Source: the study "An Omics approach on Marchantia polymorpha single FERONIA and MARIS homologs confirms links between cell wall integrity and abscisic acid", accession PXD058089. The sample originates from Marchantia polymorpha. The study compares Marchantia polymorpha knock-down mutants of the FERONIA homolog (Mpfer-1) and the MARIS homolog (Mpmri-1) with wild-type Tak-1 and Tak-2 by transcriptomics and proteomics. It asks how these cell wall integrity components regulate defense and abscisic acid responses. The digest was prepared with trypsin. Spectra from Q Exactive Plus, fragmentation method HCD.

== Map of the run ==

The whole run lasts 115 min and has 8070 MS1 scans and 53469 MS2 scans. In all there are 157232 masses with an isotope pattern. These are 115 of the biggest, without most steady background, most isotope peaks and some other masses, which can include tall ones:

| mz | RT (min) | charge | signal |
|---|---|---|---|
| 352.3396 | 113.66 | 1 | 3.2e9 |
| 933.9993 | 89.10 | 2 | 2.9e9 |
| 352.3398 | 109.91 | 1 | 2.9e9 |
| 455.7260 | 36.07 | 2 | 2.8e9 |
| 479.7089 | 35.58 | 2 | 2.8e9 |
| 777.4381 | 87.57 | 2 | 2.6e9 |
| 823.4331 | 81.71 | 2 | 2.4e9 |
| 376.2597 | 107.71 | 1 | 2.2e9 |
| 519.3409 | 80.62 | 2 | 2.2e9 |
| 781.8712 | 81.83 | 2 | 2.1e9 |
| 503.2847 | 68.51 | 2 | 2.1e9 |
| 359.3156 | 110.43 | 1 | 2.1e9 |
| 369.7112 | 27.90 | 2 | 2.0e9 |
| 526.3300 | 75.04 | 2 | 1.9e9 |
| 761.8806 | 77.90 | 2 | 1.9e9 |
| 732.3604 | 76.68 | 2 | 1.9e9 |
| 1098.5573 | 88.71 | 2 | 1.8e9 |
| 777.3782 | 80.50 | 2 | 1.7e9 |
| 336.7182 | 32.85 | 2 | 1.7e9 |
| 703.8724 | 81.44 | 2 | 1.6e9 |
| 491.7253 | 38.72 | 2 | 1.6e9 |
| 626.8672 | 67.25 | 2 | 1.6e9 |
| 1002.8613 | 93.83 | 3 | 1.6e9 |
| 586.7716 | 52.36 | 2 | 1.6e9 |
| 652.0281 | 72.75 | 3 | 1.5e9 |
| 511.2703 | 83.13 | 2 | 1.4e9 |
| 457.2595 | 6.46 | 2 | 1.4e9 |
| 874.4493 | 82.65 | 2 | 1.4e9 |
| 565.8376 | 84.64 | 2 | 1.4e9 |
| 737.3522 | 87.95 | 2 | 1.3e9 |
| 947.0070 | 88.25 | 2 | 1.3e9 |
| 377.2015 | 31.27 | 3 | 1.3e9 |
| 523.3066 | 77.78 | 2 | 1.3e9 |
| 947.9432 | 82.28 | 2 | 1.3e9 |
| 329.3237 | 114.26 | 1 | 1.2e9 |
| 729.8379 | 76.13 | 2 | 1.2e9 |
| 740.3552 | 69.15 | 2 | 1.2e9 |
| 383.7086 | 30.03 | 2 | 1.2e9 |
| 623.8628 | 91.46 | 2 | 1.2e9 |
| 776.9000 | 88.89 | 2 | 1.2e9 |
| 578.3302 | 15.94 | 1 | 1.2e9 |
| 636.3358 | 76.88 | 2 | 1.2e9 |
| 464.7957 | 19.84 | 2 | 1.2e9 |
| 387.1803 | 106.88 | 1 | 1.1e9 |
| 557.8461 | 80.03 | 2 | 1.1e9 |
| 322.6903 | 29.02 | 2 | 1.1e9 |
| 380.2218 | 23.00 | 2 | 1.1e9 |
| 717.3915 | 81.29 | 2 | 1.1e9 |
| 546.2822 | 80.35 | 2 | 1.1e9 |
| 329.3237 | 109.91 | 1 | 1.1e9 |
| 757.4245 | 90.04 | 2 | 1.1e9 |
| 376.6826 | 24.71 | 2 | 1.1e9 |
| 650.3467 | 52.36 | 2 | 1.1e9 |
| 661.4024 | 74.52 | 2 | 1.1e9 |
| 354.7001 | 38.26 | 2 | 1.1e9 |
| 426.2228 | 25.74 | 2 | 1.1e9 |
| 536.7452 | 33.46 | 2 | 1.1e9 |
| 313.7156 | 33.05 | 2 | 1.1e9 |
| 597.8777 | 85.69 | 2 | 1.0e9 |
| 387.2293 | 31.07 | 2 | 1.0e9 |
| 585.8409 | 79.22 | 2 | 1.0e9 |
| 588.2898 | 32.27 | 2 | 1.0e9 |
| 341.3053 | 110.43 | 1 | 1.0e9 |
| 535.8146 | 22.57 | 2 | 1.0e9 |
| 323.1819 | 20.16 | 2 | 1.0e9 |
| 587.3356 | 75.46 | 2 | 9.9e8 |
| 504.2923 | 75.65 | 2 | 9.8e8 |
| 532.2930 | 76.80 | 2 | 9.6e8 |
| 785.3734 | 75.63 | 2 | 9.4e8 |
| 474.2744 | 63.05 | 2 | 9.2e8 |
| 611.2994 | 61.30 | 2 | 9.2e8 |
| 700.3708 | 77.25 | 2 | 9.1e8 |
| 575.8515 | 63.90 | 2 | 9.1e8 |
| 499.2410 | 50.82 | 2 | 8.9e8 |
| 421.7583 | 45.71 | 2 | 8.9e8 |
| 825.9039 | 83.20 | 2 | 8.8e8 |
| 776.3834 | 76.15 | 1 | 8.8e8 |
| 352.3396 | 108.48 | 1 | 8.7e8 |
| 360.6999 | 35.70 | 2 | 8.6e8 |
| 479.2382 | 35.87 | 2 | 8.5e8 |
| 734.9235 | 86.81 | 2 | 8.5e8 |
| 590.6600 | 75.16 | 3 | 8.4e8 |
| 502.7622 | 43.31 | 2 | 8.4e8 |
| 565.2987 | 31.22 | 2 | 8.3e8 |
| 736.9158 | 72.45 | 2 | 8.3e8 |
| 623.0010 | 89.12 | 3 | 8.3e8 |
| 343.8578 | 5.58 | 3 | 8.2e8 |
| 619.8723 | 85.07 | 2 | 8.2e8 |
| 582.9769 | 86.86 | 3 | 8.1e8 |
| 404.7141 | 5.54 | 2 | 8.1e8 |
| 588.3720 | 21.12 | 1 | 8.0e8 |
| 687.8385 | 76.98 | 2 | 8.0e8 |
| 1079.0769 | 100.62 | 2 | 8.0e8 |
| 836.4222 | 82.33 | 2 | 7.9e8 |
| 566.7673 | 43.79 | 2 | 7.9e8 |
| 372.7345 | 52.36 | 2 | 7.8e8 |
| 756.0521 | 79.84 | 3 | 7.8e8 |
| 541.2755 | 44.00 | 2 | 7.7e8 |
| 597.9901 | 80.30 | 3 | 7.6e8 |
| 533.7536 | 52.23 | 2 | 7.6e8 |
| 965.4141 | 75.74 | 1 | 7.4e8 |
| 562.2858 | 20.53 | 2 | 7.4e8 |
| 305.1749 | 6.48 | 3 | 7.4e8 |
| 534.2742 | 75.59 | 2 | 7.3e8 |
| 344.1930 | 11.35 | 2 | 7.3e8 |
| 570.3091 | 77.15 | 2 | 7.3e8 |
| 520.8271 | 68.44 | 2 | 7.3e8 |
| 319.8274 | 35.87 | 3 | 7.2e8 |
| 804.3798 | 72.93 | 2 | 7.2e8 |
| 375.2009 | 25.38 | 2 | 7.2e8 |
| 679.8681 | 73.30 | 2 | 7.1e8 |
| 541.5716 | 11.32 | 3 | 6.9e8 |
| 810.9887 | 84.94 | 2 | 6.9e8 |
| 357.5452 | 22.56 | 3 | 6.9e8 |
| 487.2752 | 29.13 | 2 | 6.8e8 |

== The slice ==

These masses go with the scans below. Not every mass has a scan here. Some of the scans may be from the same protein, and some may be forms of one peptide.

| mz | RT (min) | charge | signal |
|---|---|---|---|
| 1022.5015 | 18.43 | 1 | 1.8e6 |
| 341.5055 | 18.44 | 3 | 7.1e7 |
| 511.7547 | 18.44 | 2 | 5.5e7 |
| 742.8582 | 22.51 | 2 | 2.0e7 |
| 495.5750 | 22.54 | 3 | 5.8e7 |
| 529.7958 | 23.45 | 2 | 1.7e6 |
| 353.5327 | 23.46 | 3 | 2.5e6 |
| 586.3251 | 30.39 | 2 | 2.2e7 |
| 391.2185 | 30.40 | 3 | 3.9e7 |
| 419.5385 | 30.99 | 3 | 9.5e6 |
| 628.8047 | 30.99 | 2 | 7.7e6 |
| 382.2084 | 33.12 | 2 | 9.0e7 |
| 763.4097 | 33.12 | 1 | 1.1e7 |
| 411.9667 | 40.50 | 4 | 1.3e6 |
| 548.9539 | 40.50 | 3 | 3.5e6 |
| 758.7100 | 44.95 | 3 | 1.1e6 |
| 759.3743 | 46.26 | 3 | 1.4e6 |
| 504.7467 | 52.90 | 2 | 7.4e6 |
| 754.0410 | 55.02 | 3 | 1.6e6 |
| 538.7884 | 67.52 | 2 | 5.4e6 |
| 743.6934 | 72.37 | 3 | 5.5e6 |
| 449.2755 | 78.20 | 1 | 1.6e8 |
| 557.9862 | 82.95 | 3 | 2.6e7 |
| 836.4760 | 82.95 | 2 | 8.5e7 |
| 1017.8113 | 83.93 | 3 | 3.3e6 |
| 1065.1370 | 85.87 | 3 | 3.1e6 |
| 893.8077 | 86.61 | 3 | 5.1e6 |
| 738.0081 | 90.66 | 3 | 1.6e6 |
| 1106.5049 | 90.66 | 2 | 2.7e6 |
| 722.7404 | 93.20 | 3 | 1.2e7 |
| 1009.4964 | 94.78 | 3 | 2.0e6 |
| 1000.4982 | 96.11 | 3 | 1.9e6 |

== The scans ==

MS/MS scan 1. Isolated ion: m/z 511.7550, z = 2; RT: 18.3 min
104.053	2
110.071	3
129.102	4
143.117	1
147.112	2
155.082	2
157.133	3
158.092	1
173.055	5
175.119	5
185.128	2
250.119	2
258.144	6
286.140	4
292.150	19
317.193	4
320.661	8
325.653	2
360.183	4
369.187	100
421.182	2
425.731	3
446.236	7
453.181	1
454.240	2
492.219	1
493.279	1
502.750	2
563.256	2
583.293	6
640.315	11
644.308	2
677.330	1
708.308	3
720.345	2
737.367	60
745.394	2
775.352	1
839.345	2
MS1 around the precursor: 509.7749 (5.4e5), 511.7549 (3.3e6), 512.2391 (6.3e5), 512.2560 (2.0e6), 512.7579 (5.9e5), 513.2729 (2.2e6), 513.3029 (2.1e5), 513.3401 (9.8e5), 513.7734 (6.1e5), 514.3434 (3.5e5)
Ions assigned: 175.12: y1 | 317.19: y3 | 446.24: y4 | 583.29: y5 | 292.15: y5^2 | 640.32: y6 | 320.66: y6^2 | 737.37: y7 | 369.19: y7^2 | 425.73: y8^2 | 454.24: y9^2 | 173.06: b2 | 286.14: b3 | 158.09: y1-NH3 | 720.35: y7-NH3 | 360.18: y7-H2O^2 | 258.14: a3 | 502.75: prec-H2O^2 | 155.08: internal PG | 421.18: internal PGHE | 492.22: internal PGHEA | 563.26: internal PGHEAA | 110.07: immonium H
Peptide: DGLPGHEAAR, 0.99

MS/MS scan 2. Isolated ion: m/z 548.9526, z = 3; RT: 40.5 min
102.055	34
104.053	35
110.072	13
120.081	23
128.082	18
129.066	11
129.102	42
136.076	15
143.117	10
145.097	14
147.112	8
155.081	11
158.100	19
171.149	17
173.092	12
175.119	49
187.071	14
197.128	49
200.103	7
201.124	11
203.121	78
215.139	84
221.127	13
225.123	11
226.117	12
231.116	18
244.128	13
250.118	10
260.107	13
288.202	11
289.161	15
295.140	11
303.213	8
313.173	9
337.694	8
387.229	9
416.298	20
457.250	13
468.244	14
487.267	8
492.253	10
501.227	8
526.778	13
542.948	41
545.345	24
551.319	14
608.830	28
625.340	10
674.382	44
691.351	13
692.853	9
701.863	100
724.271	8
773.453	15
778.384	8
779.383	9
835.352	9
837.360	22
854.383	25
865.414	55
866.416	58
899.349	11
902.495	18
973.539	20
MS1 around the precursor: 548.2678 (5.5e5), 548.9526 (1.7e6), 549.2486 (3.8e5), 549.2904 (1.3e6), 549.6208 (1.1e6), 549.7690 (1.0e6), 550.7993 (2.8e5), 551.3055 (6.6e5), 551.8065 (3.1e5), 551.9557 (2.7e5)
Ions assigned: 175.12: y1 | 303.21: y2 | 416.30: y3 | 545.35: y4 | 674.38: y5 | 337.69: y5^2 | 773.45: y6 | 387.23: y6^2 | 902.50: y7 | 973.54: y8 | 487.27: y8^2 | 551.32: y9^2 | 608.83: y10^2 | 701.86: y12^2 | 468.24: y12^3 | 692.85: y12-H2O^2 | 225.12: b2-H2O | 854.38: b8-H2O | 102.06: a1 | 215.14: a2 | 542.95: prec-H2O^3 | 187.07: internal GE | 244.13: internal DK
Peptide: EIGEDKAEVEELKR, 0.99
Looks chimeric with: MVSSFSPNAR (2+), giving 231.12: b2 | 457.25: y4 | 691.35: y6 | 778.38: y7 | 865.41: y8

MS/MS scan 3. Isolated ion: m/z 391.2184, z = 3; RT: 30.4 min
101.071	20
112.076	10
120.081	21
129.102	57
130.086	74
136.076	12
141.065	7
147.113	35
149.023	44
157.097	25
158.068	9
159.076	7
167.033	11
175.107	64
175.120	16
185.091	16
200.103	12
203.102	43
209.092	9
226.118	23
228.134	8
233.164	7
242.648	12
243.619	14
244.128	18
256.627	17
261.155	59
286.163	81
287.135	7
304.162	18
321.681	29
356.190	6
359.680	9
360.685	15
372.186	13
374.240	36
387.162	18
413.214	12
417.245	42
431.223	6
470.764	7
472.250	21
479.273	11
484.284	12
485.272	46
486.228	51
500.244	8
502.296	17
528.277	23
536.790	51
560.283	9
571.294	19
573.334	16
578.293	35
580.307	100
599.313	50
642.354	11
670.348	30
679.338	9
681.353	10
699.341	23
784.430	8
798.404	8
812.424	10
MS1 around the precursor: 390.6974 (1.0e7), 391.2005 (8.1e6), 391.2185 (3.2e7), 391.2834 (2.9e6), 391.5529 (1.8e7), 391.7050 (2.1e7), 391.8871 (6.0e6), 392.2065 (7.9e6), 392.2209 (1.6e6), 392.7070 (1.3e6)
Ions assigned: 147.11: y1 | 261.16: y2 | 374.24: y3 | 502.30: y4 | 573.33: y5 | 479.27: y8^2 | 536.79: y9^2 | 486.23: b4 | 243.62: b4^2 | 599.31: b5 | 670.35: b6 | 798.40: b7 | 129.10: y1-H2O | 130.09: y1-NH3 | 244.13: y2-NH3 | 484.28: y4-H2O | 485.27: y4-NH3 | 470.76: y8-NH3^2 | 528.28: y9-NH3^2 | 642.35: a6 | 356.19: internal QIN | 387.16: internal DRD | 500.24: internal DRDL | 101.07: immonium Q
Peptide: VDRDLAQINK, 0.99

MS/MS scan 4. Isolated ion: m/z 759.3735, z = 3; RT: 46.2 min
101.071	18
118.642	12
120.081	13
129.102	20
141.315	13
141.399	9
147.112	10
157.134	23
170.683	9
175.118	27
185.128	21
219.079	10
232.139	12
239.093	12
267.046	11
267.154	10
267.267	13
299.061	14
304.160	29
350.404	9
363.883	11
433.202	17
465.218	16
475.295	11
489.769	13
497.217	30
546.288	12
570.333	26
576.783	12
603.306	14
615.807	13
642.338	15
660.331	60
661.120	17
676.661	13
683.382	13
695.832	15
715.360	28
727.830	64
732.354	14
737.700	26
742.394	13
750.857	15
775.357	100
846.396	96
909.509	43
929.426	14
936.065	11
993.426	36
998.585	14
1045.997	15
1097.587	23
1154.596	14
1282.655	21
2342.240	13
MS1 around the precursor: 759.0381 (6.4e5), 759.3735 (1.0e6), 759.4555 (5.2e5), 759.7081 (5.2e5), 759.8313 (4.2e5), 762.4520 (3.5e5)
Ions assigned: 175.12: y1 | 304.16: y2 | 433.20: y3 | 546.29: y4 | 603.31: y5 | 660.33: y6 | 775.36: y7 | 846.40: y8 | 993.43: y9 | 497.22: y9^2 | 1046.00: y19^2 | 185.13: b2 | 570.33: b5 | 909.51: b8 | 1097.59: b10 | 1154.60: b11 | 1282.66: b12 | 715.36: b13^2 | 929.43: y9-CH4SO | 465.22: y9-CH4SO^2 | 489.77: b9-H2O^2 | 157.13: a2 | 737.70: prec-CH4SO^3 | 219.08: internal M[Oxidation]A | 101.07: immonium Q
Peptide: LAQTRPLESTGQM[Oxidation]AN[Deamidated]GGLEER as its M+1 isotope, 0.90

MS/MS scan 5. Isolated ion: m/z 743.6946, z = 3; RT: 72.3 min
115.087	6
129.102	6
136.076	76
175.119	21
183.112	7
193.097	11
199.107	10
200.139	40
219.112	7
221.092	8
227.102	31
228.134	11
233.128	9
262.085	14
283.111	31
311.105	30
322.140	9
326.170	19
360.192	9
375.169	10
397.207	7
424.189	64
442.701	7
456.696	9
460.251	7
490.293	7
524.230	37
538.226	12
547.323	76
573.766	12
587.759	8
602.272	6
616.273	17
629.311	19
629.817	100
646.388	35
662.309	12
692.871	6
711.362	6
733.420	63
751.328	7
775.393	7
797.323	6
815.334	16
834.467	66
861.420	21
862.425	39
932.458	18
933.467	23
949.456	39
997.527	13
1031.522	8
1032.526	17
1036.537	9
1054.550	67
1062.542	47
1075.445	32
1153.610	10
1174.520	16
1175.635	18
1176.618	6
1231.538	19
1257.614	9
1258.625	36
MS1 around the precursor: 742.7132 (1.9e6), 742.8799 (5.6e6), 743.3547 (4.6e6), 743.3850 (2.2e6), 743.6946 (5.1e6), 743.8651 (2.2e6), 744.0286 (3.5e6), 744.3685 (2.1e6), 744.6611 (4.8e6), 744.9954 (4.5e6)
Ions assigned: 175.12: y1 | 490.29: y4 | 547.32: y5 | 646.39: y6 | 733.42: y7 | 834.47: y8 | 997.53: y9 | 1054.55: y10 | 1153.61: y11 | 262.09: b2 | 375.17: b3 | 815.33: b7 | 456.70: b8^2 | 1075.45: b9 | 538.23: b9^2 | 1174.52: b10 | 587.76: b10^2 | 1231.54: b11 | 616.27: b11^2 | 1036.54: y10-H2O | 797.32: b7-H2O | 193.10: internal GY-CO | 200.14: internal NL-CO | 221.09: internal GY | 228.13: internal NL | 322.14: internal GYT | 360.19: internal PYV | 136.08: immonium Y
Peptide: M[Oxidation]NLTDHSPYVGYTSVGTTLR as its M+1 isotope, 0.99

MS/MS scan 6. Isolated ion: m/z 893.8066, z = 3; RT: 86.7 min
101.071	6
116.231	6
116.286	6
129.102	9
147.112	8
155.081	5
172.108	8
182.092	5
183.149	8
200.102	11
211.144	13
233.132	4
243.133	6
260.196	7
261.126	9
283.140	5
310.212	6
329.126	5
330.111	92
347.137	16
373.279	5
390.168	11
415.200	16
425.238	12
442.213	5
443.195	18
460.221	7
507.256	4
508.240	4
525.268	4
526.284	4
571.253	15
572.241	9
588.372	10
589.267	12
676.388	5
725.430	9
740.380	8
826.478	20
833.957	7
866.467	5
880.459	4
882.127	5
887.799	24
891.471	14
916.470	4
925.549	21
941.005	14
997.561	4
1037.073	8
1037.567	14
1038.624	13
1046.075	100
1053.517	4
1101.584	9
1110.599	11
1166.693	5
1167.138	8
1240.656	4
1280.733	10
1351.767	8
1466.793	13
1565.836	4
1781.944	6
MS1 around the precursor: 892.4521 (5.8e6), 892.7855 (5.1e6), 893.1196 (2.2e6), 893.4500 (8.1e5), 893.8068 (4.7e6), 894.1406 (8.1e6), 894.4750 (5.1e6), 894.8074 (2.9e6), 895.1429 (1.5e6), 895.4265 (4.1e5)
Ions assigned: 147.11: y1 | 260.20: y2 | 373.28: y3 | 588.37: y5 | 725.43: y6 | 826.48: y7 | 925.55: y8 | 1038.62: y9 | 1166.69: y10 | 1280.73: y11 | 1351.77: y12 | 676.39: y12^2 | 1466.79: y13 | 833.96: y15^2 | 1781.94: y16 | 891.47: y16^2 | 941.01: y17^2 | 1046.08: y19^2 | 1110.60: y20^2 | 1167.14: y21^2 | 1240.66: y22^2 | 200.10: b2 | 347.14: b3 | 460.22: b4 | 589.27: b5 | 129.10: y1-H2O | 1037.07: y19-H2O^2 | 1037.57: y19-NH3^2 | 1101.58: y20-H2O^2 | 182.09: b2-H2O | 283.14: b3-CH4SO | 329.13: b3-H2O | 330.11: b3-NH3 | 442.21: b4-H2O | 443.20: b4-NH3 | 525.27: b5-CH4SO | 571.25: b5-H2O | 572.24: b5-NH3 | 880.46: b8-H2O | 101.07: a1 | 172.11: a2 | 887.80: prec-H2O^3 | 183.15: internal PL-CO | 211.14: internal PL | 233.13: internal M[Oxidation]L-CO | 243.13: internal LE | 261.13: internal M[Oxidation]L | 310.21: internal PLV | 390.17: internal M[Oxidation]LE | 425.24: internal PLVD | 526.28: internal PLVDT
Peptide: QAM[Oxidation]LEPLVDTVDANQIVTHSQLLK, 0.99

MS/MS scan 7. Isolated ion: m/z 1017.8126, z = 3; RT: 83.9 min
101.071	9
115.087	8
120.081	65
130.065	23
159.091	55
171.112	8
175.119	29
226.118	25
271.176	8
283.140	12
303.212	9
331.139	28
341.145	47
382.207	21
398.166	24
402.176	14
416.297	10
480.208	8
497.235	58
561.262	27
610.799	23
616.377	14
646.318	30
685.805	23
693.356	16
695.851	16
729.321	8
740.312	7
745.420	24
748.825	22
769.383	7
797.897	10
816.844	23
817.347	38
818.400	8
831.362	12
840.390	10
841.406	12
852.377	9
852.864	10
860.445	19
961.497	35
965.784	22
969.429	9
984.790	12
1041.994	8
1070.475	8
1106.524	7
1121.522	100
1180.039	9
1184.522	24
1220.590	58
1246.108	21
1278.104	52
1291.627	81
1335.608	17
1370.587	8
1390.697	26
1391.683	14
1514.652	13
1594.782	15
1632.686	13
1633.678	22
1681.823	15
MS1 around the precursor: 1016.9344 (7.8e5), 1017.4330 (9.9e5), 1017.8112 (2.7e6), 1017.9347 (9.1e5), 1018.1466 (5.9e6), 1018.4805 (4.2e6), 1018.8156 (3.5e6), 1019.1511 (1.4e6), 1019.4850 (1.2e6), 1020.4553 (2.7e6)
Ions assigned: 175.12: y1 | 303.21: y2 | 416.30: y3 | 616.38: y5 | 745.42: y6 | 860.45: y7 | 961.50: y8 | 1121.52: y9 | 561.26: y9^2 | 1220.59: y10 | 610.80: y10^2 | 1291.63: y11 | 646.32: y11^2 | 1390.70: y12 | 695.85: y12^2 | 769.38: y13^2 | 1594.78: y14 | 797.90: y14^2 | 1681.82: y15 | 841.41: y15^2 | 1041.99: y18^2 | 1106.52: y19^2 | 1180.04: y20^2 | 1278.10: y22^2 | 1335.61: y23^2 | 965.78: y25^3 | 984.79: y26^3 | 382.21: b4 | 497.24: b5 | 693.36: b7 | 840.39: b8 | 969.43: b9 | 1070.48: b10 | 1184.52: b11 | 1514.65: b14 | 480.21: b5-NH3 | 171.11: internal VA | 226.12: internal PQ | 283.14: internal GPQ | 331.14: internal WSG | 341.15: internal PQD | 398.17: internal GPQD | 402.18: internal TNW | 101.07: immonium Q | 120.08: immonium F | 159.09: immonium W
Peptide: VGPQDPVM[Oxidation]ETNWSGFVAVC[Carbamidomethyl]TDEAEIKR, 0.99

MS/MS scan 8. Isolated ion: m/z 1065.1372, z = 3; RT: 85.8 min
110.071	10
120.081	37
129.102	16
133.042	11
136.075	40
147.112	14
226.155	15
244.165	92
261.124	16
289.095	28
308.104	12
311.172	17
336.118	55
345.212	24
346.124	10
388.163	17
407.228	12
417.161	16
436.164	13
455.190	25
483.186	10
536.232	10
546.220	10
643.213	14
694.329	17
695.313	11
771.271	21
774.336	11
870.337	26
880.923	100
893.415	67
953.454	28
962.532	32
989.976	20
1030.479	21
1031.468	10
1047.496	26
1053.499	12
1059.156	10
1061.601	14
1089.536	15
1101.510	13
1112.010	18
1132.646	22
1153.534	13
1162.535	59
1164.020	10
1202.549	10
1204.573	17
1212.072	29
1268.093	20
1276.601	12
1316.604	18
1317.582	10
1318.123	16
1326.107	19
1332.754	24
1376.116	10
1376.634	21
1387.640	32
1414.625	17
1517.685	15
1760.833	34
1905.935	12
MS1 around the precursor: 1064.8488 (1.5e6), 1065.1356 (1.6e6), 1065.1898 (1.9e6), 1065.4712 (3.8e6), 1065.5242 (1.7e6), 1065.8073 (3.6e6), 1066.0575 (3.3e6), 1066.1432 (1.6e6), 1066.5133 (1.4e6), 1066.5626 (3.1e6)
Ions assigned: 147.11: y1 | 244.17: y2 | 407.23: y3 | 695.31: y6 | 893.42: y8 | 1030.48: y9 | 1101.51: y10 | 1202.55: y11 | 1316.60: y12 | 1387.64: y13 | 694.33: y13^2 | 1760.83: y16 | 880.92: y16^2 | 989.98: y18^2 | 1047.50: y19^2 | 1112.01: y20^2 | 1162.54: y21^2 | 1212.07: y22^2 | 336.12: b3 | 483.19: b4 | 643.21: b5 | 771.27: b6 | 870.34: b7 | 129.10: y1-H2O | 226.16: y2-H2O | 1153.53: y21-H2O^2 | 455.19: a4 | 261.12: internal PY | 289.10: internal C[Carbamidomethyl]Q | 308.10: internal FC[Carbamidomethyl] | 346.12: internal TED | 388.16: internal C[Carbamidomethyl]QV | 417.16: internal TEDA | 436.16: internal FC[Carbamidomethyl]Q | 110.07: immonium H | 120.08: immonium F | 133.04: immonium C(cam) | 136.08: immonium Y
Peptide: YGDFC[Carbamidomethyl]QVTEDAFPYIANTAHPTGC[Carbamidomethyl]AYPK, 0.99

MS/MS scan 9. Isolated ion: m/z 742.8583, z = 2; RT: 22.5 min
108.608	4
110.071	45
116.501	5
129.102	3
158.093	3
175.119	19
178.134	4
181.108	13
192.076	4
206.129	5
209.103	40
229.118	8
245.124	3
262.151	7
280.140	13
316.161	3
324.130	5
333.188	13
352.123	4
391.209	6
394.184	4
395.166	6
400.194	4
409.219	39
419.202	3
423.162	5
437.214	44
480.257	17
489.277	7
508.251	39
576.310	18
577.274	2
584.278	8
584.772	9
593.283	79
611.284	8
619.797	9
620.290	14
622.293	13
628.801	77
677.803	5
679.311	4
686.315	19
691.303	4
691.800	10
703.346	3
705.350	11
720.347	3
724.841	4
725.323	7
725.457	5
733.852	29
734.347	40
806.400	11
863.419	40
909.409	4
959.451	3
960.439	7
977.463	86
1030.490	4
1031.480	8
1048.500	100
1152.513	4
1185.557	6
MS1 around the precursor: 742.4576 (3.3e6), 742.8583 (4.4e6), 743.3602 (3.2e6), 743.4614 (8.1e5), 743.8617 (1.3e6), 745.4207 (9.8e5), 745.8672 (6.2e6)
Ions assigned: 175.12: y1 | 262.15: y2 | 333.19: y3 | 489.28: y5 | 576.31: y6 | 705.35: y7 | 806.40: y8 | 863.42: y9 | 977.46: y10 | 1048.50: y11 | 1185.56: y12 | 593.28: y12^2 | 628.80: y13^2 | 686.32: y14^2 | 229.12: b2 | 437.21: b4 | 508.25: b5 | 622.29: b6 | 679.31: b7 | 909.41: b9 | 158.09: y1-NH3 | 245.12: y2-NH3 | 316.16: y3-NH3 | 959.45: y10-H2O | 960.44: y10-NH3 | 1030.49: y11-H2O | 1031.48: y11-NH3 | 584.28: y12-H2O^2 | 584.77: y12-NH3^2 | 619.80: y13-H2O^2 | 620.29: y13-NH3^2 | 677.80: y14-NH3^2 | 419.20: b4-H2O | 409.22: a4 | 480.26: a5 | 733.85: prec-H2O^2 | 734.35: prec-NH3^2 | 181.11: internal AH-CO | 209.10: internal AH | 280.14: internal AHA | 324.13: internal DAH | 394.18: internal AHAN | 395.17: internal DAHA | 110.07: immonium H
Peptide: LDAHANGTESGVASR, 0.99

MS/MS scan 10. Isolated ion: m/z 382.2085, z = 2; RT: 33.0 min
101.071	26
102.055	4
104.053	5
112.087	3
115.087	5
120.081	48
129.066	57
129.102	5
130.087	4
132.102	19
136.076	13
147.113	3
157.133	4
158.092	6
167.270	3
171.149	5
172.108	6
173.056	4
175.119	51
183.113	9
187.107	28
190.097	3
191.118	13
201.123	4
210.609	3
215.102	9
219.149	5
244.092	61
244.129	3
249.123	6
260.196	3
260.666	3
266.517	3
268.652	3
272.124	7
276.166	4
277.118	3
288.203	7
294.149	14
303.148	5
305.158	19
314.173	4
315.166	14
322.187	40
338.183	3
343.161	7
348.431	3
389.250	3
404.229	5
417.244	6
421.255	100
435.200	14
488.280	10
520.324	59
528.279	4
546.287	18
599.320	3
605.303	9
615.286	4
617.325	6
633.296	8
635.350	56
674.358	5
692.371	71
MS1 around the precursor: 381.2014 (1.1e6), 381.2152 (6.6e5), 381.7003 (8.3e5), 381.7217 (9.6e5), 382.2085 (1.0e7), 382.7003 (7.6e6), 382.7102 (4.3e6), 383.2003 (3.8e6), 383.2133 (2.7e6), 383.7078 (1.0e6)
Ions assigned: 175.12: y1 | 322.19: y2 | 421.26: y3 | 520.32: y4 | 260.67: y4^2 | 635.35: y5 | 692.37: y6 | 129.07: b2 | 244.09: b3 | 343.16: b4 | 158.09: y1-NH3 | 305.16: y2-NH3 | 404.23: y3-NH3 | 674.36: y6-H2O | 101.07: a2 | 315.17: a4 | 173.06: internal GD | 187.11: internal DV-CO | 215.10: internal DV | 272.12: internal GDV | 314.17: internal DVV | 112.09: immonium R-NH3 | 120.08: immonium F
Peptide: AGDVVFR, 0.99

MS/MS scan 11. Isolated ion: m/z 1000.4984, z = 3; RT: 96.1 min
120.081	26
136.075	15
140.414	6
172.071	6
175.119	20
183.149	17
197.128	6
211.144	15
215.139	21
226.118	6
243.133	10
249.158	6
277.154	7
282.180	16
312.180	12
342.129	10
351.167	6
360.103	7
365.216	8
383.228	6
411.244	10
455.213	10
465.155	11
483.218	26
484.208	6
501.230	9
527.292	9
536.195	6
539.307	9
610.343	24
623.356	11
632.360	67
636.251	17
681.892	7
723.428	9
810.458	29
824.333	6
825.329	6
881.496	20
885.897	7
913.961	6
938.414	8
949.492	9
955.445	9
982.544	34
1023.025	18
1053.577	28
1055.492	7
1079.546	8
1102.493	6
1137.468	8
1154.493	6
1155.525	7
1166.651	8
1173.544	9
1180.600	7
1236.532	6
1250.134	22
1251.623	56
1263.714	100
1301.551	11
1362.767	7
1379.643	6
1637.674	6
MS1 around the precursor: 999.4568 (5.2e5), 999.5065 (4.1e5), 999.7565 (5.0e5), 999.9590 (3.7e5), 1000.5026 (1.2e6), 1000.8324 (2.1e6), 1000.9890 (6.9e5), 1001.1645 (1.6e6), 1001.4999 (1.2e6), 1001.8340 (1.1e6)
Ions assigned: 175.12: y1 | 312.18: y2 | 411.24: y3 | 539.31: y4 | 610.34: y5 | 723.43: y6 | 810.46: y7 | 881.50: y8 | 982.54: y9 | 1053.58: y10 | 527.29: y10^2 | 1166.65: y11 | 1263.71: y12 | 632.36: y12^2 | 1362.77: y13 | 681.89: y13^2 | 913.96: y17^2 | 949.49: y18^2 | 1023.03: y19^2 | 1250.13: y23^2 | 243.13: b2 | 501.23: b5 | 955.45: b9 | 1102.49: b10 | 1173.54: b11 | 1637.67: b15 | 623.36: y12-H2O^2 | 483.22: b5-H2O | 484.21: b5-NH3 | 824.33: b8-H2O | 825.33: b8-NH3 | 938.41: b9-NH3 | 1155.53: b11-H2O | 215.14: a2 | 172.07: internal GN | 183.15: internal PL-CO | 197.13: internal VP | 211.14: internal PL | 282.18: internal PLA | 342.13: internal PDE | 383.23: internal PLAT | 455.21: internal PDEL | 120.08: immonium F
Peptide: ELGNSPDELFASFDDVPLATASIAQVHR, 0.99

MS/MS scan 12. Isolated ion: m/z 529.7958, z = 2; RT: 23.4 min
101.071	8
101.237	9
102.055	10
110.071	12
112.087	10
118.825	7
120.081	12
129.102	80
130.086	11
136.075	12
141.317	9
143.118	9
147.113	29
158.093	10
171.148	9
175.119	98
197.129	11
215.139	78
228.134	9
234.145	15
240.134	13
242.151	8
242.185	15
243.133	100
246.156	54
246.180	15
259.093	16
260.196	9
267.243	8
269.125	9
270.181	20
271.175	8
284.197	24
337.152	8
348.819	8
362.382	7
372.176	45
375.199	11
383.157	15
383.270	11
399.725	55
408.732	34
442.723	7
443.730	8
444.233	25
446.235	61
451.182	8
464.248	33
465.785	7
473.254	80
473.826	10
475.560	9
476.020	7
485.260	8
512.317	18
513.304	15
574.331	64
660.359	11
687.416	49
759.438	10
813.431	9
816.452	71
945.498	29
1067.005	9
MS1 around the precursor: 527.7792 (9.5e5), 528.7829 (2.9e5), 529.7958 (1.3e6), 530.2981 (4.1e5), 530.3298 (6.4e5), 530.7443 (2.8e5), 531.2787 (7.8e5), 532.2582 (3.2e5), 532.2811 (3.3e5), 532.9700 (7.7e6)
Ions assigned: 175.12: y1 | 246.16: y2 | 375.20: y3 | 446.24: y4 | 574.33: y5 | 687.42: y6 | 816.45: y7 | 408.73: y7^2 | 945.50: y8 | 473.25: y8^2 | 243.13: b2 | 372.18: b3 | 485.26: b4 | 813.43: b7 | 158.09: y1-NH3 | 399.73: y7-H2O^2 | 464.25: y8-H2O^2 | 215.14: a2 | 242.19: internal LK | 259.09: internal EE | 102.06: immonium E | 112.09: immonium R-NH3
Peptide: IEELKAEAR, 0.99

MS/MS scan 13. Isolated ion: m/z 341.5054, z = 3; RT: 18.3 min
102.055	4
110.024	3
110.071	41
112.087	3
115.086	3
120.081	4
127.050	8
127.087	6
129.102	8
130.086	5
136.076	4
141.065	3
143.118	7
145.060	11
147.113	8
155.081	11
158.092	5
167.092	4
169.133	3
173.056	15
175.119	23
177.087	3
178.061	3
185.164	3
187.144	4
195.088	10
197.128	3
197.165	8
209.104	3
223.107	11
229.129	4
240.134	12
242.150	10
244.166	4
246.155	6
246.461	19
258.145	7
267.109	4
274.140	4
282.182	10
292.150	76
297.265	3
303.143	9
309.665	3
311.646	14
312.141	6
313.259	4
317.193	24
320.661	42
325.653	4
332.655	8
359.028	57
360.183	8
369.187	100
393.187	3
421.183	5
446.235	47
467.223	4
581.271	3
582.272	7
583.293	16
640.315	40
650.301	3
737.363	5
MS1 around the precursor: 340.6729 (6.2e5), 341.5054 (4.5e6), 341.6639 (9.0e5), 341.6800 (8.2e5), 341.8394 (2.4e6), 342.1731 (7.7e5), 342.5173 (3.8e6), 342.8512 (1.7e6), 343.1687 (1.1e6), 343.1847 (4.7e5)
Same neutral mass as scan 1, in a different charge state and at about the same time. Recurring here: that scan's y3, y4, y5, y5^2, y6, y6^2, y7 and y7^2.
Ions assigned: 175.12: y1 | 246.16: y2 | 317.19: y3 | 446.24: y4 | 583.29: y5 | 292.15: y5^2 | 640.32: y6 | 320.66: y6^2 | 737.36: y7 | 369.19: y7^2 | 246.46: y7^3 | 173.06: b2 | 158.09: y1-NH3 | 229.13: y2-NH3 | 360.18: y7-H2O^2 | 145.06: a2 | 258.15: a3 | 127.09: internal PG-CO | 155.08: internal PG | 167.09: internal GH-CO | 195.09: internal GH | 267.11: internal HE | 421.18: internal PGHE | 102.06: immonium E | 110.07: immonium H | 112.09: immonium R-NH3
Peptide: DGLPGHEAAR, 0.99

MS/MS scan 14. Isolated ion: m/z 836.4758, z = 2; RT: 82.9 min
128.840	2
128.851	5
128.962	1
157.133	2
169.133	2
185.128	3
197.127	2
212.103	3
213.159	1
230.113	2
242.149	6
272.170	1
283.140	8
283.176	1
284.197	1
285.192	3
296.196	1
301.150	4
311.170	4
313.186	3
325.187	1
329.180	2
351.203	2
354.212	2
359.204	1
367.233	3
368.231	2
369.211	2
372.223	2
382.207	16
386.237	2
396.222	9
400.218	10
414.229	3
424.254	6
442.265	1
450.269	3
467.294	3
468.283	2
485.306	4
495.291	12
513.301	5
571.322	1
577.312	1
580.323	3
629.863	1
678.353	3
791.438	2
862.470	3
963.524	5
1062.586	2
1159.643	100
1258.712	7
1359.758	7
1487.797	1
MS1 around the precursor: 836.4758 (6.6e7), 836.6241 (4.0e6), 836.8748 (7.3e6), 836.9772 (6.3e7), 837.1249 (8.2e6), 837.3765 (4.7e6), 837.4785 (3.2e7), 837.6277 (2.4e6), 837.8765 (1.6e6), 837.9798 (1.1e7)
Ions assigned: 272.17: y2 | 359.20: y3 | 577.31: y5 | 678.35: y6 | 791.44: y7 | 862.47: y8 | 963.52: y9 | 1062.59: y10 | 1159.64: y11 | 580.32: y11^2 | 1258.71: y12 | 629.86: y12^2 | 1359.76: y13 | 1487.80: y15 | 185.13: b2 | 242.15: b3 | 313.19: b4 | 414.23: b5 | 513.30: b6 | 571.32: y11-H2O^2 | 396.22: b5-H2O | 495.29: b6-H2O | 157.13: a2 | 285.19: a4 | 386.24: a5 | 485.31: a6 | 169.13: internal VP-CO | 197.13: internal VP | 212.10: internal GAT-H2O | 230.11: internal GAT | 296.20: internal VPV | 301.15: internal AGAT | 329.18: internal GATV | 369.21: internal ATVP
Peptide: IAGATVPVTAITFASPR, 0.99

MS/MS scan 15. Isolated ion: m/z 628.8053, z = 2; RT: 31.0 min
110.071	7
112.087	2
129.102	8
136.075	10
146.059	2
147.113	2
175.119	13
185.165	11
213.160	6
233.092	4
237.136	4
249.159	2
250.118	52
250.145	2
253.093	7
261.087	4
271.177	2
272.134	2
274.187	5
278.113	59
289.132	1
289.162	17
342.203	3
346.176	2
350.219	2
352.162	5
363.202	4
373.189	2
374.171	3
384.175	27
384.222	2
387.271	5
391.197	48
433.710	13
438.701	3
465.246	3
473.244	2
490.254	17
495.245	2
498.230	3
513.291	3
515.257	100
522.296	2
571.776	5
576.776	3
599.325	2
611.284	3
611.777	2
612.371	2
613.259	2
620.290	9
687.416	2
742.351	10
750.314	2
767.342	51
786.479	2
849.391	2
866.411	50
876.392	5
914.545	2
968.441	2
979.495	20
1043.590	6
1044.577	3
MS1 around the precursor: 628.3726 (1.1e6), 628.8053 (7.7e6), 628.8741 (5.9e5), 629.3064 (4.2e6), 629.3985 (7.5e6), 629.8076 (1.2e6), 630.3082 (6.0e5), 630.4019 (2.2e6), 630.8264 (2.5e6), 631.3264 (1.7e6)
Ions assigned: 175.12: y1 | 289.16: y2 | 515.26: y4 | 767.34: y6 | 384.18: y6^2 | 866.41: y7 | 433.71: y7^2 | 979.50: y8 | 490.25: y8^2 | 278.11: b2 | 391.20: b3 | 742.35: b6 | 968.44: b8 | 272.13: y2-NH3 | 498.23: y4-NH3 | 613.26: y5-NH3 | 750.31: y6-NH3 | 849.39: y7-NH3 | 261.09: b2-NH3 | 373.19: b3-H2O | 374.17: b3-NH3 | 473.24: b4-NH3 | 250.12: a2 | 363.20: a3 | 620.29: prec-NH3^2 | 237.14: internal VH | 253.09: internal HD | 350.22: internal IVH | 352.16: internal VHD | 465.25: internal IVHD | 110.07: immonium H | 112.09: immonium R-NH3 | 136.08: immonium Y
Peptide: NYIVHDPENR, 0.99
Looks chimeric with: IVEQVNQIGKK (2+), giving 147.11: y1 | 213.16: b2 | 342.20: b3 | 687.42: y6 | 786.48: y7 | 914.55: y8 | 1043.59: y9

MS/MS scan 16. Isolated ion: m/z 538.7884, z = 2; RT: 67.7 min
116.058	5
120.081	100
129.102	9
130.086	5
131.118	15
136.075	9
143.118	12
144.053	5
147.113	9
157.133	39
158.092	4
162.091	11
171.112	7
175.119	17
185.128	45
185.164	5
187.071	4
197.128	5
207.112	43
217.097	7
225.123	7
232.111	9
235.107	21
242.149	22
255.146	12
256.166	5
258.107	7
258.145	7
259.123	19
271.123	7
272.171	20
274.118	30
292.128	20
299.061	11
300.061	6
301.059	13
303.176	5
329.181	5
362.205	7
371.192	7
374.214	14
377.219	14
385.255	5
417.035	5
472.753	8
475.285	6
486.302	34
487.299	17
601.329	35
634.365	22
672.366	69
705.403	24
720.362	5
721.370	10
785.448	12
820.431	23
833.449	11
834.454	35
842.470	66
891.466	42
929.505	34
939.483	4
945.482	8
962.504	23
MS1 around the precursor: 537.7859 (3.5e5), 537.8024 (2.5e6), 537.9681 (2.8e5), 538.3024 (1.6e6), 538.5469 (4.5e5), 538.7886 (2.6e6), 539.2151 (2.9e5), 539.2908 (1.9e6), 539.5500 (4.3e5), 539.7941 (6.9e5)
Ions assigned: 175.12: y1 | 272.17: y2 | 385.26: y3 | 486.30: y4 | 601.33: y5 | 672.37: y6 | 785.45: y7 | 842.47: y8 | 929.51: y9 | 235.11: b2 | 292.13: b3 | 158.09: y1-NH3 | 255.15: y2-NH3 | 217.10: b2-H2O | 274.12: b3-H2O | 207.11: a2 | 143.12: internal GL-CO | 157.13: internal LA-CO | 171.11: internal GL | 185.13: internal LA | 187.07: internal AD | 242.15: internal GLA | 258.15: internal SGL | 329.18: internal SGLA | 120.08: immonium F
Peptide: FSGLADTIPR, 0.99

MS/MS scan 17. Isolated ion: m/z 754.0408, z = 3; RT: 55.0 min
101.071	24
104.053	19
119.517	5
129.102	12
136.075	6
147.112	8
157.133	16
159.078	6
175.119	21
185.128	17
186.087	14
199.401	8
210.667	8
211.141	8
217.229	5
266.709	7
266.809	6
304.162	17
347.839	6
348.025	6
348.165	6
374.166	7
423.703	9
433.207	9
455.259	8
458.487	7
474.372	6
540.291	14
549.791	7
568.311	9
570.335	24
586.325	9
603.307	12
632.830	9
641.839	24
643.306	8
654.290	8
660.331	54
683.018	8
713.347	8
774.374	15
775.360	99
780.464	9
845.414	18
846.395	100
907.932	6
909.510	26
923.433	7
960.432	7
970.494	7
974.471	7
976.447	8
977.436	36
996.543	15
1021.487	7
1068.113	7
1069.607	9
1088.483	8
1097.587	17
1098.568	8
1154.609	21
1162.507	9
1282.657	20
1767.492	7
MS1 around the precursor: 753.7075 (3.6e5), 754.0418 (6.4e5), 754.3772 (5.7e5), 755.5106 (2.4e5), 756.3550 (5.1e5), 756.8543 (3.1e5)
Ions assigned: 175.12: y1 | 304.16: y2 | 433.21: y3 | 603.31: y5 | 660.33: y6 | 775.36: y7 | 846.40: y8 | 423.70: y8^2 | 977.44: y9 | 1162.51: y11 | 923.43: y17^2 | 185.13: b2 | 570.34: b5 | 780.46: b7 | 909.51: b8 | 455.26: b8^2 | 996.54: b9 | 1097.59: b10 | 1154.61: b11 | 1282.66: b12 | 641.84: b12^2 | 643.31: y6-NH3 | 1088.48: y10-NH3 | 540.29: b10-H2O^2 | 632.83: b12-H2O^2 | 157.13: a2 | 159.08: internal TG | 186.09: internal GQ | 211.14: internal PL | 374.17: internal STGQ | 101.07: immonium Q | 104.05: immonium M
Peptide: LAQTRPLESTGQMAN[Deamidated]GGLEER as its M+1 isotope, 0.90

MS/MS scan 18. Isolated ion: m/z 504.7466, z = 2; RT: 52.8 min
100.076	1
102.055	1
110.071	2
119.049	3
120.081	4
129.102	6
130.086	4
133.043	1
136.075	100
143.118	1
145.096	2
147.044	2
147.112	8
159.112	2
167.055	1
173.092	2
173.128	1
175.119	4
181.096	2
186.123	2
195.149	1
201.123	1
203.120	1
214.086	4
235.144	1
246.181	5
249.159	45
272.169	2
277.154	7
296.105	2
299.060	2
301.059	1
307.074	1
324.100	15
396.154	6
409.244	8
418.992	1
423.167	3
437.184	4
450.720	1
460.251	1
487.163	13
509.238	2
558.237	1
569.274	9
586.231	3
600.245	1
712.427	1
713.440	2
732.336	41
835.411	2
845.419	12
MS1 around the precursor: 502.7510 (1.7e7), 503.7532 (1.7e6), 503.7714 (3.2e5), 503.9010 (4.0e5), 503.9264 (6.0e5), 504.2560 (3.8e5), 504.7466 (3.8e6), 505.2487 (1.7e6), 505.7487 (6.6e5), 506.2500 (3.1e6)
Ions assigned: 147.11: y1 | 246.18: y2 | 409.24: y3 | 569.27: y4 | 732.34: y5 | 845.42: y6 | 277.15: b2 | 600.25: b4 | 129.10: y1-H2O | 130.09: y1-NH3 | 249.16: a2 | 296.11: internal YC[Carbamidomethyl]-CO | 324.10: internal YC[Carbamidomethyl] | 423.17: internal C[Carbamidomethyl]YV | 437.18: internal LYC[Carbamidomethyl] | 487.16: internal YC[Carbamidomethyl]Y | 586.23: internal YC[Carbamidomethyl]YV | 133.04: immonium C(cam) | 136.08: immonium Y
Peptide: YLYC[Carbamidomethyl]YVK, 0.99

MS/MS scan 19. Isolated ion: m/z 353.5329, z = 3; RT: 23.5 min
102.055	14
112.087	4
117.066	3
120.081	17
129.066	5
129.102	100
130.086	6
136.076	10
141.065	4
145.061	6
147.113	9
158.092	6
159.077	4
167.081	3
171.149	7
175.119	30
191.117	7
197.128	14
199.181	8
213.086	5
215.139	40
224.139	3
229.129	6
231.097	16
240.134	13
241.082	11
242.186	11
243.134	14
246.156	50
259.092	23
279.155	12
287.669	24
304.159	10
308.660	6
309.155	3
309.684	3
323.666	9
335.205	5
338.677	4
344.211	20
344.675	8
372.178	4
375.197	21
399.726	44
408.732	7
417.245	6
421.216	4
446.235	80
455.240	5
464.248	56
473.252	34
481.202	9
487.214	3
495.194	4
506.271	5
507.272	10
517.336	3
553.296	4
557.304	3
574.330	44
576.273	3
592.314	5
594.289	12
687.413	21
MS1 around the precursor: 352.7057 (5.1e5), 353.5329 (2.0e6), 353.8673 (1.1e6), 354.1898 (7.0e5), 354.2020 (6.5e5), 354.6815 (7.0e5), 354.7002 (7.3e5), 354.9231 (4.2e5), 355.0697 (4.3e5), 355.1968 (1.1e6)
Same neutral mass as scan 12, in a different charge state and at about the same time. Shared peaks include that scan's y1, y2, y3, y4, y5, y6, y7^2 and y8^2.
Ions assigned: 175.12: y1 | 246.16: y2 | 375.20: y3 | 446.24: y4 | 574.33: y5 | 287.67: y5^2 | 687.41: y6 | 344.21: y6^2 | 408.73: y7^2 | 473.25: y8^2 | 243.13: b2 | 372.18: b3 | 158.09: y1-NH3 | 229.13: y2-NH3 | 557.30: y5-NH3 | 279.16: y5-NH3^2 | 335.21: y6-H2O^2 | 399.73: y7-H2O^2 | 464.25: y8-H2O^2 | 215.14: a2 | 231.10: internal EE-CO | 241.08: internal EE-H2O | 242.19: internal LK | 259.09: internal EE | 102.06: immonium E | 112.09: immonium R-NH3
Peptide: IEELKAEAR, 0.99

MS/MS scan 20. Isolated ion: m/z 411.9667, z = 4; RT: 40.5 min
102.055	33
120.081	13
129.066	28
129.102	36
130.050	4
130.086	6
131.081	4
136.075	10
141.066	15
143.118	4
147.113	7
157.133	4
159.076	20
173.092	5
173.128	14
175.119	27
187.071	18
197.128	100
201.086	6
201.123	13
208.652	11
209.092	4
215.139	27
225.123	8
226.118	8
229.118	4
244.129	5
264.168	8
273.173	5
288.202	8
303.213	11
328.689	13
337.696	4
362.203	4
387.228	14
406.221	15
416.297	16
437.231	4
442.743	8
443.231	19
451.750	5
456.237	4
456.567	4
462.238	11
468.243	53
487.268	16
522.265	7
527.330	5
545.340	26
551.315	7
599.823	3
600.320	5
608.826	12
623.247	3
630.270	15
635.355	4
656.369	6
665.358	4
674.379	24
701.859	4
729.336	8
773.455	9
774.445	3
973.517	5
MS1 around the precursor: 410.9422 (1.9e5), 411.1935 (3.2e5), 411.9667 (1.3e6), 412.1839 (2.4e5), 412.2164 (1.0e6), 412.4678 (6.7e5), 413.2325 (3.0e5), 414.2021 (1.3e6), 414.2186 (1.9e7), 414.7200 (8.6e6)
The same neutral mass as scan 2, at another charge and at about the same time. Shared peaks include that scan's y5^2, y6, y6^2, y8^2, y9^2, y10^2, y12^2 and y12^3.
Ions assigned: 175.12: y1 | 303.21: y2 | 416.30: y3 | 208.65: y3^2 | 545.34: y4 | 273.17: y4^2 | 674.38: y5 | 337.70: y5^2 | 773.46: y6 | 387.23: y6^2 | 451.75: y7^2 | 487.27: y8^2 | 551.32: y9^2 | 608.83: y10^2 | 406.22: y10^3 | 701.86: y12^2 | 468.24: y12^3 | 527.33: y4-H2O | 264.17: y4-H2O^2 | 656.37: y5-H2O | 328.69: y5-H2O^2 | 442.74: y7-H2O^2 | 443.23: y7-NH3^2 | 599.82: y10-H2O^2 | 600.32: y10-NH3^2 | 225.12: b2-H2O | 102.06: a1 | 215.14: a2 | 159.08: internal GE-CO | 173.09: internal AE-CO | 187.07: internal GE | 201.09: internal AE | 201.12: internal EV-CO | 229.12: internal EV | 244.13: internal DK
Peptide: EIGEDKAEVEELKR, 0.99

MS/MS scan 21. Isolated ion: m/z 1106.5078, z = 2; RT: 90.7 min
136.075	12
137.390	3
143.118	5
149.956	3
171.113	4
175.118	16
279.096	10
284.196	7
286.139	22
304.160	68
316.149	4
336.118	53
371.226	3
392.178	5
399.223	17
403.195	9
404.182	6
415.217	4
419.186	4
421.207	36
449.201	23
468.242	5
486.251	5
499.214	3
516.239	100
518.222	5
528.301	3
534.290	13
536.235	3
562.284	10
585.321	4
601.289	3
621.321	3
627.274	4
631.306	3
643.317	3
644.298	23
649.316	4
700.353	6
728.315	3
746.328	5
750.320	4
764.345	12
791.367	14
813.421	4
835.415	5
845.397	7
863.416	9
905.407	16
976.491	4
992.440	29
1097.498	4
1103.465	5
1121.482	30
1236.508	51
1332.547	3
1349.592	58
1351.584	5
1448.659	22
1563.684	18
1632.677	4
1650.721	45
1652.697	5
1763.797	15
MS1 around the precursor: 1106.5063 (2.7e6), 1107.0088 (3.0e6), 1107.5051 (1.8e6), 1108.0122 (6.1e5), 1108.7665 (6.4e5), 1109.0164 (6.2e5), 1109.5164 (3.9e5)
Ions assigned: 175.12: y1 | 304.16: y2 | 419.19: y3 | 516.24: y4 | 644.30: y5 | 791.37: y6 | 905.41: y7 | 992.44: y8 | 1121.48: y9 | 1236.51: y10 | 1349.59: y11 | 1448.66: y12 | 1563.68: y13 | 1650.72: y14 | 1763.80: y15 | 279.10: b2 | 336.12: b3 | 449.20: b4 | 562.28: b5 | 649.32: b6 | 764.35: b7 | 863.42: b8 | 976.49: b9 | 499.21: y4-NH3 | 627.27: y5-NH3 | 1103.47: y9-H2O | 631.31: b6-H2O | 746.33: b7-H2O | 845.40: b8-H2O | 421.21: a4 | 534.29: a5 | 621.32: a6 | 835.42: a8 | 1097.50: prec-H2O^2 | 143.12: internal GL-CO | 171.11: internal GL | 284.20: internal GLL | 286.14: internal DGL | 316.15: internal LSD | 371.23: internal GLLS | 399.22: internal DGLL | 415.22: internal LSDV | 136.08: immonium Y
Peptide: YDGLLSDVLDESNFQPDER, 0.99

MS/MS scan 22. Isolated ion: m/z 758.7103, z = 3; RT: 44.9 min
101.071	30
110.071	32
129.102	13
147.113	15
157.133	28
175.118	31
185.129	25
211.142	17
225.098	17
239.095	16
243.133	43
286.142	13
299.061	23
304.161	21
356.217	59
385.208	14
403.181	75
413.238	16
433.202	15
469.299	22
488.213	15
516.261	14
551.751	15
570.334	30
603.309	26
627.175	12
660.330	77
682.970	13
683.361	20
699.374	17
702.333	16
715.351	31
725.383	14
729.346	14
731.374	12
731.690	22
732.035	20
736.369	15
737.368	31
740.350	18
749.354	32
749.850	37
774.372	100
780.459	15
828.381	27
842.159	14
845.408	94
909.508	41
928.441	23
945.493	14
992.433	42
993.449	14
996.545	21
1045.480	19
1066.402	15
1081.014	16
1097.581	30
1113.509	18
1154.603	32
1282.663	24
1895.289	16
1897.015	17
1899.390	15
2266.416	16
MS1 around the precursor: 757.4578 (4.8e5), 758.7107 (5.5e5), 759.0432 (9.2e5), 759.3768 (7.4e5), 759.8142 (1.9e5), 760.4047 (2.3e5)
Ions assigned: 175.12: y1 | 304.16: y2 | 433.20: y3 | 603.31: y5 | 660.33: y6 | 774.37: y7 | 845.41: y8 | 992.43: y9 | 1045.48: y19^2 | 1081.01: y20^2 | 185.13: b2 | 570.33: b5 | 780.46: b7 | 909.51: b8 | 996.55: b9 | 1097.58: b10 | 1154.60: b11 | 1282.66: b12 | 715.35: b13^2 | 828.38: y8-NH3 | 928.44: y9-CH4SO | 488.21: y9-NH3^2 | 551.75: y10-H2O^2 | 157.13: a2 | 211.14: internal PL | 243.13: internal LE | 101.07: immonium Q
Peptide: LAQTRPLESTGQM[Oxidation]ANGGLEER, 0.99

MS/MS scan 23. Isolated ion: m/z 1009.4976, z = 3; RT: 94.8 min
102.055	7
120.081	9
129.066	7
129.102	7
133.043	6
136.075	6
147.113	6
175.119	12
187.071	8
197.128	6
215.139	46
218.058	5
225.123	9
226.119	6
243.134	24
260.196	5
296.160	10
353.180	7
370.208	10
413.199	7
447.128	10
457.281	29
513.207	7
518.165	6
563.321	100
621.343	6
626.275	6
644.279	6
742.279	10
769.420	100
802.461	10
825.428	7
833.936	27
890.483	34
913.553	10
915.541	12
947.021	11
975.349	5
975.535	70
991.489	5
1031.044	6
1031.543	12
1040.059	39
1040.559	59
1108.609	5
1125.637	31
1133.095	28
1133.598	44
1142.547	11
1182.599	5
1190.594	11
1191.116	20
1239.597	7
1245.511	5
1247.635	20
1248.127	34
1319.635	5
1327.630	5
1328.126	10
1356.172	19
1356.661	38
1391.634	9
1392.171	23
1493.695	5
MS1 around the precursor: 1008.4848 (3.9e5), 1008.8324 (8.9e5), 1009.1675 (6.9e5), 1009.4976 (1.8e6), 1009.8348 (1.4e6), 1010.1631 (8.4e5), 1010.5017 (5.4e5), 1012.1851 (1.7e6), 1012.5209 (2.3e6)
Ions assigned: 175.12: y1 | 913.55: y7 | 457.28: y7^2 | 1125.64: y9 | 563.32: y9^2 | 769.42: y13^2 | 833.94: y14^2 | 890.48: y15^2 | 947.02: y16^2 | 975.54: y17^2 | 1040.06: y18^2 | 1133.10: y19^2 | 1190.59: y20^2 | 1247.64: y21^2 | 1327.63: y22^2 | 1356.17: y23^2 | 243.13: b2 | 1245.51: b11 | 1108.61: y9-NH3 | 825.43: y14-NH3^2 | 1031.04: y18-H2O^2 | 1031.54: y18-NH3^2 | 225.12: b2-H2O | 296.16: b3-H2O | 353.18: b4-H2O | 513.21: b5-H2O | 742.28: b7-H2O | 102.06: a1 | 215.14: a2 | 129.07: internal AG | 187.07: internal EG | 218.06: internal GC[Carbamidomethyl] | 413.20: internal PSLD | 447.13: internal GC[Carbamidomethyl]ND | 133.04: immonium C(cam) | 1040.56: y18^2 13C | 1133.60: y19^2 13C | 1248.13: y21^2 13C | 1328.13: y22^2 13C
Peptide: ELAGC[Carbamidomethyl]NDWEGLLEPSLDPDLRNEILR as its M+2 isotope, 0.95

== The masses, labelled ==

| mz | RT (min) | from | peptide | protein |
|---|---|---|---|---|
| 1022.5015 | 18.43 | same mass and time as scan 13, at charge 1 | DGLPGHEAAR | Phospholipase A1 (A0A176W5H7) |
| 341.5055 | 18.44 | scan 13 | DGLPGHEAAR | Phospholipase A1 (A0A176W5H7) |
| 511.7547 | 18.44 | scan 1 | DGLPGHEAAR | Phospholipase A1 (A0A176W5H7) |
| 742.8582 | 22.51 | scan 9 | LDAHANGTESGVASR | Phospholipase A1 (A0A176W5H7) |
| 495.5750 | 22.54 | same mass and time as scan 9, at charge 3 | LDAHANGTESGVASR | Phospholipase A1 (A0A176W5H7) |
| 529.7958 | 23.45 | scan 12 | IEELKAEAR | Uncharacterized protein (A0A176W9H4) |
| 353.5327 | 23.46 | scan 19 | IEELKAEAR | Uncharacterized protein (A0A176W9H4) |
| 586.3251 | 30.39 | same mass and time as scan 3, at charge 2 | VDRDLAQINK | Phospholipase A1 (A0A176W5H7) |
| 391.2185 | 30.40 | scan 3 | VDRDLAQINK | Phospholipase A1 (A0A176W5H7) |
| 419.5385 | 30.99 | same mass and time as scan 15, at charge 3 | NYIVHDPENR | Small ribosomal subunit protein uS17c (A0A176W5W3) |
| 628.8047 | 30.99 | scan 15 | NYIVHDPENR | Small ribosomal subunit protein uS17c (A0A176W5W3) |
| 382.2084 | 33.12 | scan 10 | AGDVVFR | Phospholipase A1 (A0A176W5H7) |
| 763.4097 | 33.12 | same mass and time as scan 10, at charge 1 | AGDVVFR | Phospholipase A1 (A0A176W5H7) |
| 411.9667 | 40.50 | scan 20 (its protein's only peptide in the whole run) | EIGEDKAEVEELKR | Uncharacterized protein (A0A176WNV2) (rests on one peptide) |
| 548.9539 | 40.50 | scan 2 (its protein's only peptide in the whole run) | EIGEDKAEVEELKR | Uncharacterized protein (A0A176WNV2) (rests on one peptide) |
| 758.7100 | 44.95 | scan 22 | LAQTRPLESTGQM[Oxidation]ANGGLEER | ABC1 atypical kinase-like domain-containing protein (A0A176VH72) |
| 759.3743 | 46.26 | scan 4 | LAQTRPLESTGQM[Oxidation]AN[Deamidated]GGLEER as its M+1 isotope | ABC1 atypical kinase-like domain-containing protein (A0A176VH72) |
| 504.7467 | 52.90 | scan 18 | YLYC[Carbamidomethyl]YVK | Phospholipase A1 (A0A176W5H7) |
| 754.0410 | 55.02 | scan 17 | LAQTRPLESTGQMAN[Deamidated]GGLEER as its M+1 isotope | ABC1 atypical kinase-like domain-containing protein (A0A176VH72) |
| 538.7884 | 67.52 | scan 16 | FSGLADTIPR | Uncharacterized protein (A0A176W9H4) |
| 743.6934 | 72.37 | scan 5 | M[Oxidation]NLTDHSPYVGYTSVGTTLR as its M+1 isotope | Phospholipase A1 (A0A176W5H7) |
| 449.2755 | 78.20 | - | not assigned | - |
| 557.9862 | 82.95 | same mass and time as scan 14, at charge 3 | IAGATVPVTAITFASPR | Phospholipase A1 (A0A176W5H7) |
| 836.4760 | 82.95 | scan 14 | IAGATVPVTAITFASPR | Phospholipase A1 (A0A176W5H7) |
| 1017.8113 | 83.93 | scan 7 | VGPQDPVM[Oxidation]ETNWSGFVAVC[Carbamidomethyl]TDEAEIKR | Phospholipase A1 (A0A176W5H7) |
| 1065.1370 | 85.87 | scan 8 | YGDFC[Carbamidomethyl]QVTEDAFPYIANTAHPTGC[Carbamidomethyl]AYPK | Phospholipase A1 (A0A176W5H7) |
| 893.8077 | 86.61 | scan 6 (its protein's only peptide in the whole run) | QAM[Oxidation]LEPLVDTVDANQIVTHSQLLK | Protein arginine N-methyltransferase domain-containing protein (A0A176WNB1) (rests on one peptide) |
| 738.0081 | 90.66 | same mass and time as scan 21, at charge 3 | YDGLLSDVLDESNFQPDER | Uncharacterized protein (A0A176W9H4) |
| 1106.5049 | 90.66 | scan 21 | YDGLLSDVLDESNFQPDER | Uncharacterized protein (A0A176W9H4) |
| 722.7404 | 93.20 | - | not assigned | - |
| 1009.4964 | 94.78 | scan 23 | ELAGC[Carbamidomethyl]NDWEGLLEPSLDPDLRNEILR as its M+2 isotope | Phospholipase A1 (A0A176W5H7) |
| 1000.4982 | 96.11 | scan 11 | ELGNSPDELFASFDDVPLATASIAQVHR | ABC1 atypical kinase-like domain-containing protein (A0A176VH72) |

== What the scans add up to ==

- Scans 1, 3, 5, 7, 8, 9, 10, 13, 14, 18 and 23: 10 peptides of Phospholipase A1 (AXG93_223s1230, A0A176W5H7). These scans cover residues 149-163, 166-219, 238-244, 248-274, 308-317, 390-413, 478-497 and 554-563 of its 612 residues.
- Scans 4, 11, 17 and 22: 2 peptides of ABC1 atypical kinase-like domain-containing protein (AXG93_3960s1450, A0A176VH72). These scans cover residues 137-164 and 728-748 of its 997 residues.
- Scans 12, 16, 19 and 21: 3 peptides of Uncharacterized protein (AXG93_3884s1330, A0A176W9H4). These scans cover residues 110-138 and 242-250 of its 440 residues.